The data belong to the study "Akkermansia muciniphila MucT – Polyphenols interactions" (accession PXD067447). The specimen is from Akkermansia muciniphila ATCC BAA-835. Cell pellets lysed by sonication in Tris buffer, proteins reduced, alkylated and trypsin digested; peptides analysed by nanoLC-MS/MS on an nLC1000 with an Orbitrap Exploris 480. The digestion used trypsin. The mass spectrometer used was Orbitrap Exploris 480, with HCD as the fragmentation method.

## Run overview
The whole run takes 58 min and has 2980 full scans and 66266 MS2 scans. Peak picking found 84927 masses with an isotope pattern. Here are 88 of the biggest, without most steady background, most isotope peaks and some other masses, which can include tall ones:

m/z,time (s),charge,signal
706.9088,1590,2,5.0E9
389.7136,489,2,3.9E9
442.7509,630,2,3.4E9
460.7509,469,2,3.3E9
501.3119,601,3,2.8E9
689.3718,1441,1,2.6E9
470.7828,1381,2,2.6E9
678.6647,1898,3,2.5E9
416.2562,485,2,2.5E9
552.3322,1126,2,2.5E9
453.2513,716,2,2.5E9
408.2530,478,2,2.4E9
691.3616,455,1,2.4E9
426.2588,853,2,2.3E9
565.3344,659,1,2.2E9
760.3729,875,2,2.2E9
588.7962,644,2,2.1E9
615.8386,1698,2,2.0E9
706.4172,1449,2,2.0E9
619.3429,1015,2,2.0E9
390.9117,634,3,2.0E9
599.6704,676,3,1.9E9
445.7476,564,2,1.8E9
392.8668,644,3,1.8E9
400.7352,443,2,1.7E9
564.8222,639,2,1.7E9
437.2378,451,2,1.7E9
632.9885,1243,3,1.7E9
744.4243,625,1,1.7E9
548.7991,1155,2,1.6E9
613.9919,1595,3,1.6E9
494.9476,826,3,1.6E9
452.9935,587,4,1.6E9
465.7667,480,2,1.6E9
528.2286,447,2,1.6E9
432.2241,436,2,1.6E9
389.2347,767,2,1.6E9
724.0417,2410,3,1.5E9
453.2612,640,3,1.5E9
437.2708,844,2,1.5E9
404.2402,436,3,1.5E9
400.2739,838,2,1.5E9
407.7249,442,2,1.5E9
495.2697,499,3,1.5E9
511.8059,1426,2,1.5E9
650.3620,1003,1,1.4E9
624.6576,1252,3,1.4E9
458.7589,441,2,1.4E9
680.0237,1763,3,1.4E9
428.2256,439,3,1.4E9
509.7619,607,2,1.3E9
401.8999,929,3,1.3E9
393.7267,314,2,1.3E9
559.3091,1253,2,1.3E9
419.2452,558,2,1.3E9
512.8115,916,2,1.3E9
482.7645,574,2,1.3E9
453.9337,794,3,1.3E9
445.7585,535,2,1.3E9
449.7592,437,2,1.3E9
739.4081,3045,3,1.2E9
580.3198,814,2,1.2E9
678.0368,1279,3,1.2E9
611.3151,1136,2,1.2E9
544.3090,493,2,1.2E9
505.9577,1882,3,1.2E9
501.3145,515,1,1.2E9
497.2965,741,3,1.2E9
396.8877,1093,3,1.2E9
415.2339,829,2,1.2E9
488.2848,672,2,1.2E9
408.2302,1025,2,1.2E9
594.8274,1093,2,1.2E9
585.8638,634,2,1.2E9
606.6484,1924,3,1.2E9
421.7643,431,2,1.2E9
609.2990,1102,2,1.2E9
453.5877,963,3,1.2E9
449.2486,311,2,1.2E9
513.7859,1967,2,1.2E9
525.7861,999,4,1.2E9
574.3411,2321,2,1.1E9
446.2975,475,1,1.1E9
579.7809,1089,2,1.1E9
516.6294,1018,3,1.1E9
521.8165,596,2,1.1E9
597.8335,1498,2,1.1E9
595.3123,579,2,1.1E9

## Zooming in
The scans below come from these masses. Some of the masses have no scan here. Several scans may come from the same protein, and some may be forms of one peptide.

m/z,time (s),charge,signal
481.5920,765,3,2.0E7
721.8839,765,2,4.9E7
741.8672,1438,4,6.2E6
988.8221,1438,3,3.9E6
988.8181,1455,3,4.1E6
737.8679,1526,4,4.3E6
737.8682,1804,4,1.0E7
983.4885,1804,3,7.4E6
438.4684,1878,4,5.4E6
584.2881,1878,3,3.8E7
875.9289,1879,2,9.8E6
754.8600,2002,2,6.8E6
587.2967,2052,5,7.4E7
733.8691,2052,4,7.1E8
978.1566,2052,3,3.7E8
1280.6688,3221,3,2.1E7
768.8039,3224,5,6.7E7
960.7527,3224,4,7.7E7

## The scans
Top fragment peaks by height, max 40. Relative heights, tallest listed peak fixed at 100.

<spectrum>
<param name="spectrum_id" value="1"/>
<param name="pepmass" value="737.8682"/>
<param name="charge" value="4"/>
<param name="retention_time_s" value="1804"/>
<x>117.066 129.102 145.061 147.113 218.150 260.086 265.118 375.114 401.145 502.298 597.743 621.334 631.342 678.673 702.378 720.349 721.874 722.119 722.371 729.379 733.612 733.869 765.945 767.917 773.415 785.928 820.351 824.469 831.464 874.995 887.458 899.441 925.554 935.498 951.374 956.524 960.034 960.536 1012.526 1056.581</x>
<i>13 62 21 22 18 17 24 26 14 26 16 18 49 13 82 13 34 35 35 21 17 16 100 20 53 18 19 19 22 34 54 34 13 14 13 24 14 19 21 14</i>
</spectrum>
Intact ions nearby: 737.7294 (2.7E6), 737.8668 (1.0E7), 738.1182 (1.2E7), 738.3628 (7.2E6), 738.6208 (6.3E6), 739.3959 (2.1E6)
Assignments:
| m/z | ion |
|---|---|
| 117.066 | a2 |
| 129.102 | y1-H2O |
| 145.061 | b2 |
| 147.113 | y1 |
| 218.150 | y2 |
| 260.086 | b3 |
| 375.114 | b4 |
| 502.298 | y5 |
| 597.743 | b11 2+ |
| 631.342 | y6 |
| 702.378 | y7 |
| 733.612 | prec-NH3 4+ |
| 733.869 | prec-NH3 4+ 13C |
| 773.415 | y8 |
| 785.928 | y15 2+ |
| 820.351 | b8 |
| 887.458 | y9 |
| 935.498 | y18 2+ |
Top hit: SGDDVM[Oxidation]KAMQDALKNKEALNAAEANVAK (90%) / SGDDVMKAM[Oxidation]QDALKNKEALNAAEANVAK (10%)
The fragments leave the site open.

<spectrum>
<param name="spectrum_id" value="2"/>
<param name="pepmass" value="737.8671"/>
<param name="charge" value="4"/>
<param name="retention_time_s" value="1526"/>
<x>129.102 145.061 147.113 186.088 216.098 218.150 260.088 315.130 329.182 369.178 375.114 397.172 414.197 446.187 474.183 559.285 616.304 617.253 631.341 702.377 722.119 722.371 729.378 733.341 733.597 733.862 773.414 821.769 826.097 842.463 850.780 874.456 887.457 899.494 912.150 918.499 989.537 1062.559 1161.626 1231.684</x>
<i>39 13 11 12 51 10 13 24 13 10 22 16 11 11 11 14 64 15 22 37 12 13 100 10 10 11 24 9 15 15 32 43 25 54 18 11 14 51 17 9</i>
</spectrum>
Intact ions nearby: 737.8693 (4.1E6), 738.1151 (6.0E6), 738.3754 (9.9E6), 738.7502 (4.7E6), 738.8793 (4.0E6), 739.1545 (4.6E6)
The same precursor as scan 1, but 5 min earlier. A modification may sit on another residue here, which would move the fragments between the two sites. The peaks in common include that scan's b3, b4, y1, y2, y6, y7, y8 and y9.
Assignments:
| m/z | ion |
|---|---|
| 129.102 | y1-H2O |
| 145.061 | b2 |
| 147.113 | y1 |
| 218.150 | y2 |
| 260.088 | b3 |
| 315.130 | int QDA |
| 329.182 | int KEA |
| 375.114 | b4 |
| 414.197 | int EANV |
| 446.187 | a5 |
| 474.183 | b5 |
| 631.341 | y6 |
| 702.377 | y7 |
| 773.414 | y8 |
| 887.457 | y9 |
Top hit: SGDDVMKAM[Oxidation]QDALKNKEALNAAEANVAK (50%) / SGDDVM[Oxidation]KAMQDALKNKEALNAAEANVAK (35%)
The fragments leave the site open.

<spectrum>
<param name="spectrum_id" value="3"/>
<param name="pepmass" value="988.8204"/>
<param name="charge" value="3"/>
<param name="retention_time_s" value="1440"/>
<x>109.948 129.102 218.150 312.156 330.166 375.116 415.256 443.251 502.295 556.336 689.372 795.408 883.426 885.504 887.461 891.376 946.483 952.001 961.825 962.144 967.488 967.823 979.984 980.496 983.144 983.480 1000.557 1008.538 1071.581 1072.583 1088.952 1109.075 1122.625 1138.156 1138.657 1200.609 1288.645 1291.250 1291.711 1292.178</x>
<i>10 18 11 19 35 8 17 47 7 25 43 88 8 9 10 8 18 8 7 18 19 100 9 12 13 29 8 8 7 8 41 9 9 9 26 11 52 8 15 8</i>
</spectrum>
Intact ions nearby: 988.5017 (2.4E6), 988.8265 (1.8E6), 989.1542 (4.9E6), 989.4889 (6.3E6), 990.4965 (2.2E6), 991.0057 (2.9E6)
Compared with scan 1, this peptide measures about 16.00 Da heavier. Shared peaks include scan 1's b4, y2, y5 and y9.
Assignments:
| m/z | ion |
|---|---|
| 129.102 | y1-H2O |
| 218.150 | y2 |
| 375.116 | b4 |
| 502.295 | y5 |
| 887.461 | y9 |
| 967.488 | prec-CH4SO 3+ |
| 983.144 | prec-NH3 3+ |
| 983.480 | prec-NH3 3+ 13C |
| 1071.581 | y11 |
| 1072.583 | y11 13C |
Top hit: SGDDVM[Oxidation]KAM[Oxidation]QDALKNKEALNAAEANVAK (90%)

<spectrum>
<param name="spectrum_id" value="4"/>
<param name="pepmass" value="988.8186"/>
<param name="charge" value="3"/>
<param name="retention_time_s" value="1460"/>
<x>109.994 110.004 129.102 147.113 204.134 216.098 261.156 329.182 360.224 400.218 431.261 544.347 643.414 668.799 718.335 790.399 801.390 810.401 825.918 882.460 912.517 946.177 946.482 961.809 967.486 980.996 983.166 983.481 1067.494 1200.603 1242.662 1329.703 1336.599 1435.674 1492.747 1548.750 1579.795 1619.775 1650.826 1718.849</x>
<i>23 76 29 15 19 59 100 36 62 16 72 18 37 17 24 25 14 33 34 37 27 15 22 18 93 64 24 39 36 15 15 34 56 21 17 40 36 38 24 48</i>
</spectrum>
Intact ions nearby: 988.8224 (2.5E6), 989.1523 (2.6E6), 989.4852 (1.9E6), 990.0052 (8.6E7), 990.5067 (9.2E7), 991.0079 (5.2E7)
Assignments:
| m/z | ion |
|---|---|
| 129.102 | y1-H2O |
| 147.113 | y1 |
| 431.261 | y4 |
| 967.486 | prec-CH4SO 3+ |
| 1200.603 | y12 |
Top hit: SGDDVM[Oxidation]KAM[Oxidation]QDALKNKEALNAAEANVAK (60%) / none of these (40%)

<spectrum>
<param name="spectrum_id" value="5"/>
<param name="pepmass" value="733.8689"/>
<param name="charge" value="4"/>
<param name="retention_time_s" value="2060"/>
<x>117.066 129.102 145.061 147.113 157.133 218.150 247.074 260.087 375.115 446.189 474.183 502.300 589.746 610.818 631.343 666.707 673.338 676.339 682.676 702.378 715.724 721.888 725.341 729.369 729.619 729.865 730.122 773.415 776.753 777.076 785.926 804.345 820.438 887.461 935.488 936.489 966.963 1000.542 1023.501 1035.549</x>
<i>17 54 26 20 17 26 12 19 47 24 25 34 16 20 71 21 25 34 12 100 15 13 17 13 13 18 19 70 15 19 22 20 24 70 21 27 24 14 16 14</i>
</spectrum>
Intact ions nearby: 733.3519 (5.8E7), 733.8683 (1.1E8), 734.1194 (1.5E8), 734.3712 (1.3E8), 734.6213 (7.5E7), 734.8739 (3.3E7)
Relative to scan 1, this peptide measures about 16.00 Da lighter. The peaks in common include scan 1's y1, y2, y5, y6, y7, y8, y9 and y15 2+. Shifted by that mass, divided by the ion's charge: scan 1's b8 to 804.345, b11 2+ to 589.746.
Assignments:
| m/z | ion |
|---|---|
| 117.066 | a2 |
| 129.102 | y1-H2O |
| 145.061 | b2 |
| 147.113 | y1 |
| 218.150 | y2 |
| 260.087 | b3 |
| 375.115 | b4 |
| 446.189 | a5 |
| 474.183 | b5 |
| 502.300 | y5 |
| 589.746 | b11 2+ |
| 631.343 | y6 |
| 682.676 | b19 3+ |
| 702.378 | y7 |
| 721.888 | y14 2+ |
| 729.369 | prec-H2O 4+ |
| 729.619 | prec-NH3 4+ |
| 729.865 | prec-NH3 4+ 13C |
| 730.122 | prec-NH3 4+ 13C2 |
| 773.415 | y8 |
| 776.753 | y22 3+ |
| 785.926 | y15 2+ |
| 804.345 | b8 |
| 820.438 | y23 3+ |
| 887.461 | y9 |
| 966.963 | b18 2+ |
| 1000.542 | y10 |
| 1023.501 | b19 2+ |
Top hit: SGDDVMKAMQDALKNKEALNAAEANVAK (99%)

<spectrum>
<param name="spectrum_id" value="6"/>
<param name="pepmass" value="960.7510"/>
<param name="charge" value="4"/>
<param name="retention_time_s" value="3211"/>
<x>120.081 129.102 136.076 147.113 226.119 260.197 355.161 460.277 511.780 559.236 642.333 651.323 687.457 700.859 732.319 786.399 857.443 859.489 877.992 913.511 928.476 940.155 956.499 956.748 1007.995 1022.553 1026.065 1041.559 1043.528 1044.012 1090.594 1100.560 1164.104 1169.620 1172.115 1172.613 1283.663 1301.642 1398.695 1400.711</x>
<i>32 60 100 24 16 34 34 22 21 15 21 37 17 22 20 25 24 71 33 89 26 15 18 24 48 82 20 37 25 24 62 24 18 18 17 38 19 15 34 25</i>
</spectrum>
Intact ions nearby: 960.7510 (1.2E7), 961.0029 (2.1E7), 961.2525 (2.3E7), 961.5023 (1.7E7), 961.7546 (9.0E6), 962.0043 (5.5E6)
Assignments:
| m/z | ion |
|---|---|
| 120.081 | immonium F |
| 129.102 | y1-H2O |
| 136.076 | immonium Y |
| 147.113 | y1 |
| 226.119 | b3-H2O |
| 260.197 | y2 |
| 355.161 | int PQE |
| 460.277 | y4 |
| 511.780 | y9 2+ |
| 559.236 | b6 |
| 642.333 | y11 2+ |
| 651.323 | b13 2+ |
| 700.859 | b14 2+ |
| 732.319 | int PQEYVD |
| 786.399 | b8 |
| 857.443 | b9 |
| 859.489 | y8 |
| 877.992 | b17 2+ |
| 913.511 | b18 2+ |
| 928.476 | b10 |
| 940.155 | b26 3+ |
| 956.499 | prec-NH3 4+ |
| 956.748 | prec-NH3 4+ 13C |
| 1007.995 | y17 2+ |
| 1022.553 | y9 |
| 1026.065 | b20 2+ |
| 1041.559 | b11 |
| 1090.594 | b21 2+ |
| 1164.104 | y20 2+ |
| 1169.620 | y10 |
| 1172.115 | b22 2+ |
| 1172.613 | b22 2+ 13C |
| 1283.663 | y11 |
| 1301.642 | b13 |
| 1398.695 | y12 |
| 1400.711 | b14 |
Top hit: AATDEAKVAALMEVLKLAPQEYVDNFYGDVKAEIK (99%)

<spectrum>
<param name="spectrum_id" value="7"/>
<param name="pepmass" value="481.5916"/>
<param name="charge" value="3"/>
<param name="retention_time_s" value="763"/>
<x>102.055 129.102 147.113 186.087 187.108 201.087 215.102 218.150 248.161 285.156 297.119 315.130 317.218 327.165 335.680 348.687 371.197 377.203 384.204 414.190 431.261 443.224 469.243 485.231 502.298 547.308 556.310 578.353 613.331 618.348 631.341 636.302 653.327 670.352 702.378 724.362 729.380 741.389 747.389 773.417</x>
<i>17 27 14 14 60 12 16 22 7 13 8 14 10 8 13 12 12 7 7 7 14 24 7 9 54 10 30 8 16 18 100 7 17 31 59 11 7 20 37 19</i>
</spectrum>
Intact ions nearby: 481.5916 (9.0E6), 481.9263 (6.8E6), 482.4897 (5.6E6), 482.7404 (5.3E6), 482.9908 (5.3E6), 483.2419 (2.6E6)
Relative to scan 5, this peptide measures about 1489.69 Da lighter. Recurring here: that scan's y1, y2, y5, y6, y7 and y8.
Assignments:
| m/z | ion |
|---|---|
| 102.055 | immonium E |
| 129.102 | y1-H2O |
| 147.113 | y1 |
| 186.087 | int NA |
| 201.087 | int EA |
| 218.150 | y2 |
| 285.156 | int ANV |
| 297.119 | int EAN-H2O |
| 315.130 | int EAN |
| 317.218 | y3 |
| 327.165 | b6-NH3 2+ |
| 335.680 | b6 2+ |
| 371.197 | b7 2+ |
| 431.261 | y4 |
| 443.224 | b4 |
| 502.298 | y5 |
| 556.310 | b5 |
| 613.331 | y6-H2O |
| 631.341 | y6 |
| 653.327 | b6-NH3 |
| 670.352 | b6 |
| 702.378 | y7 |
| 724.362 | b7-NH3 |
| 741.389 | b7 |
| 773.417 | y8 |
Top hit: NKEALNAAEANVAK (99%)

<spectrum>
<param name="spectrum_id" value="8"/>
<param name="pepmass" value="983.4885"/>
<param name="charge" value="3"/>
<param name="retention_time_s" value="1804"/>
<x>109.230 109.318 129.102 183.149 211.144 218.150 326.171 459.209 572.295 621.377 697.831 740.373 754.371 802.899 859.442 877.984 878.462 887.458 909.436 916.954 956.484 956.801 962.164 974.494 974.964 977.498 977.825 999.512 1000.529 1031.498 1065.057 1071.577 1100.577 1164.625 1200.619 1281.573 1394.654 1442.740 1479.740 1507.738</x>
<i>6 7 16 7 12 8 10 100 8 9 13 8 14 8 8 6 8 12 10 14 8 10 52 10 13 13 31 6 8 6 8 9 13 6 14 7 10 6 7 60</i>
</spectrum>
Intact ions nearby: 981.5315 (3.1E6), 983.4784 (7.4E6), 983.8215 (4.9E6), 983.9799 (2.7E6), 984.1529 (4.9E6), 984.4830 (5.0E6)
Compared with scan 3, this peptide measures about 16.00 Da lighter. Shared peaks include that scan's y2, y9 and y11.
Assignments:
| m/z | ion |
|---|---|
| 129.102 | y1-H2O |
| 218.150 | y2 |
| 877.984 | y17 2+ |
| 887.458 | y9 |
| 974.964 | b18 2+ |
| 977.498 | prec-H2O 3+ |
| 977.825 | prec-NH3 3+ |
| 1000.529 | y10 |
| 1031.498 | b19 2+ |
| 1065.057 | y20 2+ |
| 1071.577 | y11 |
| 1100.577 | y21 2+ |
| 1164.625 | y22 2+ |
| 1200.619 | y12 |
| 1442.740 | y14 |
Top hit: SGDDVM[Oxidation]KAMQDALKNKEALNAAEANVAK (90%)

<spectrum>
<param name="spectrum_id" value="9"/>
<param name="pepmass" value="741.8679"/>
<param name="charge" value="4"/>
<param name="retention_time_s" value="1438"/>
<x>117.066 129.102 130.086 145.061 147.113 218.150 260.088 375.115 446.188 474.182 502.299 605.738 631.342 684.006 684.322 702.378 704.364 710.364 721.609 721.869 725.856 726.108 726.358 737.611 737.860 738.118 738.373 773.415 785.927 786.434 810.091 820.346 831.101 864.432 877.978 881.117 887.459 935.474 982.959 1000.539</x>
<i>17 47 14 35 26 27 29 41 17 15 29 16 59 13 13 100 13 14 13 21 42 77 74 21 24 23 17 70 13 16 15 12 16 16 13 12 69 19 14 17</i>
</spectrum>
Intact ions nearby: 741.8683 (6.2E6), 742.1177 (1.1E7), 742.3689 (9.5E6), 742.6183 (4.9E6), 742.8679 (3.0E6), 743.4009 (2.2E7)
Same neutral mass as scan 3, at another charge and at about the same time. The peaks in common include that scan's b4, y2, y5 and y9.
Assignments:
| m/z | ion |
|---|---|
| 117.066 | a2 |
| 129.102 | y1-H2O |
| 130.086 | y1-NH3 |
| 145.061 | b2 |
| 147.113 | y1 |
| 218.150 | y2 |
| 260.088 | b3 |
| 375.115 | b4 |
| 446.188 | a5 |
| 474.182 | b5 |
| 502.299 | y5 |
| 605.738 | b11 2+ |
| 631.342 | y6 |
| 702.378 | y7 |
| 737.611 | prec-NH3 4+ |
| 737.860 | prec-NH3 4+ 13C |
| 738.118 | prec-NH3 4+ 13C2 |
| 738.373 | prec-NH3 4+ 13C3 |
| 773.415 | y8 |
| 785.927 | y15 2+ |
| 786.434 | y15 2+ 13C |
| 820.346 | b8 |
| 831.101 | y23 3+ |
| 887.459 | y9 |
| 982.959 | b18 2+ |
| 1000.539 | y10 |
Top hit: SGDDVM[Oxidation]KAM[Oxidation]QDALKNKEALNAAEANVAK (99%)

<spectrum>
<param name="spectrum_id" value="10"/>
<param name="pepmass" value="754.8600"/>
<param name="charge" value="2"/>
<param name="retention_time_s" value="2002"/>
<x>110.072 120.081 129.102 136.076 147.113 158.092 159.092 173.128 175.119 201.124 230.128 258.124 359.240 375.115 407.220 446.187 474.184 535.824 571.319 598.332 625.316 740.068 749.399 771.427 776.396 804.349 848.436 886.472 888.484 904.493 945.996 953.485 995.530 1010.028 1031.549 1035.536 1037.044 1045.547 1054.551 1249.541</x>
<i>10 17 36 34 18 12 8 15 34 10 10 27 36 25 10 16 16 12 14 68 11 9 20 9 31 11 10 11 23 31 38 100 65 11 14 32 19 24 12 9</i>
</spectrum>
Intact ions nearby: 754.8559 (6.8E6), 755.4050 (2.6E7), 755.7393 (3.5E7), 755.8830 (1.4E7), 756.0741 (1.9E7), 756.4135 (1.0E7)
Relative to scan 5, the neutral mass is about 1423.74 Da lighter. Recurring here: scan 5's b4, b5, b8 and y1.
Assignments:
| m/z | ion |
|---|---|
| 129.102 | y1-H2O |
| 147.113 | y1 |
| 375.115 | b4 |
| 446.187 | a5 |
| 474.184 | b5 |
| 625.316 | y11 2+ |
| 776.396 | y7 |
| 804.349 | b8 |
| 886.472 | y8-H2O |
| 904.493 | y8 |
| 1035.536 | y9 |
Top hit: SGDDVMKAMQDALK (99%)

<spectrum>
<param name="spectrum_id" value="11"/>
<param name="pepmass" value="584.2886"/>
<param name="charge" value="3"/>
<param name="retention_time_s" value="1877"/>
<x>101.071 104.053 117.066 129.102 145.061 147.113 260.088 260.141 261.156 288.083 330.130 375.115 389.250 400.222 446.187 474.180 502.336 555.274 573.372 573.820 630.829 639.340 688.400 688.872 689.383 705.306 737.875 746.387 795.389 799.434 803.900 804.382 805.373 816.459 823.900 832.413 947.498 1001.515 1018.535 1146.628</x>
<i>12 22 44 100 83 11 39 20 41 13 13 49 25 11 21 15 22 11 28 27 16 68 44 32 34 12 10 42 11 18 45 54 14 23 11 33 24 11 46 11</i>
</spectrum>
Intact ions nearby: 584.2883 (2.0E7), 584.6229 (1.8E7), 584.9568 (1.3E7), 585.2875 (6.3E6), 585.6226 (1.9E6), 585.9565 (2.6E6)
Compared with scan 10, this peptide measures about 242.14 Da heavier. Recurring here: that scan's b4, b5 and y1. Moved by the same mass, divided by the ion's charge: that scan's y7 to 1018.535 (y9 here), y8 to 1146.628 (y10 here), y11 2+ to 746.387 (y13 2+ here).
Assignments:
| m/z | ion |
|---|---|
| 101.071 | immonium Q |
| 104.053 | immonium M |
| 117.066 | a2 |
| 129.102 | y1-H2O |
| 145.061 | b2 |
| 147.113 | y1 |
| 260.088 | b3 |
| 260.141 | int MK |
| 261.156 | y2 |
| 288.083 | int GDD |
| 330.130 | int DDV |
| 375.115 | b4 |
| 389.250 | y3 |
| 400.222 | y7-NH3 2+ |
| 446.187 | a5 |
| 474.180 | b5 |
| 502.336 | y4 |
| 555.274 | y15 3+ |
| 573.372 | y5 |
| 573.820 | y10 2+ |
| 630.829 | y11-NH3 2+ |
| 639.340 | y11 2+ |
| 688.400 | y6 |
| 688.872 | y12 2+ |
| 737.875 | y13-NH3 2+ |
| 746.387 | y13 2+ |
| 795.389 | y14-NH3 2+ |
| 799.434 | y7-NH3 |
| 803.900 | y14 2+ |
| 816.459 | y7 |
| 823.900 | y15-NH3 2+ |
| 832.413 | y15 2+ |
| 947.498 | y8 |
| 1001.515 | y9-NH3 |
| 1018.535 | y9 |
| 1146.628 | y10 |
Top hit: SGDDVMKAMQDALKNK (99%)

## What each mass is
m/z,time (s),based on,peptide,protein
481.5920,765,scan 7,NKEALNAAEANVAK,Thioredoxin domain (B2ULU7)
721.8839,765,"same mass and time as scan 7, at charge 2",NKEALNAAEANVAK,Thioredoxin domain (B2ULU7)
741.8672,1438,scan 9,SGDDVM[Oxidation]KAM[Oxidation]QDALKNKEALNAAEANVAK,Thioredoxin domain (B2ULU7)
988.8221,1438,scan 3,SGDDVM[Oxidation]KAM[Oxidation]QDALKNKEALNAAEANVAK,Thioredoxin domain (B2ULU7)
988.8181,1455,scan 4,SGDDVM[Oxidation]KAM[Oxidation]QDALKNKEALNAAEANVAK (uncertain),"Thioredoxin domain (B2ULU7), if the peptide is right"
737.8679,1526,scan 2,SGDDVMKAM[Oxidation]QDALKNKEALNAAEANVAK (site uncertain),Thioredoxin domain (B2ULU7)
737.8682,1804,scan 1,SGDDVM[Oxidation]KAMQDALKNKEALNAAEANVAK (site uncertain),Thioredoxin domain (B2ULU7)
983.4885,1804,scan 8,SGDDVM[Oxidation]KAMQDALKNKEALNAAEANVAK,Thioredoxin domain (B2ULU7)
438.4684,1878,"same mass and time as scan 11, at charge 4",SGDDVMKAMQDALKNK,Thioredoxin domain (B2ULU7)
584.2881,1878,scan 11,SGDDVMKAMQDALKNK,Thioredoxin domain (B2ULU7)
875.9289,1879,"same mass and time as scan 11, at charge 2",SGDDVMKAMQDALKNK,Thioredoxin domain (B2ULU7)
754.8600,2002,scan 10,SGDDVMKAMQDALK,Thioredoxin domain (B2ULU7)
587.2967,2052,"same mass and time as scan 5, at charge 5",SGDDVMKAMQDALKNKEALNAAEANVAK,Thioredoxin domain (B2ULU7)
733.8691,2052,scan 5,SGDDVMKAMQDALKNKEALNAAEANVAK,Thioredoxin domain (B2ULU7)
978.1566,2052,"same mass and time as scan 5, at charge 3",SGDDVMKAMQDALKNKEALNAAEANVAK,Thioredoxin domain (B2ULU7)
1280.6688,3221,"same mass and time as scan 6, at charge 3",AATDEAKVAALMEVLKLAPQEYVDNFYGDVKAEIK,Thioredoxin domain (B2ULU7)
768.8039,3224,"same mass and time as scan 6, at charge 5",AATDEAKVAALMEVLKLAPQEYVDNFYGDVKAEIK,Thioredoxin domain (B2ULU7)
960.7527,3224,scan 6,AATDEAKVAALMEVLKLAPQEYVDNFYGDVKAEIK,Thioredoxin domain (B2ULU7)

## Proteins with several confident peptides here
- Scans 1, 2, 3, 5, 6, 7, 8, 9, 10 and 11: 5 peptides of Thioredoxin domain (Amuc_0147, B2ULU7). These scans cover residues 129-191 of its 321 residues. Scan 4 may belong here too.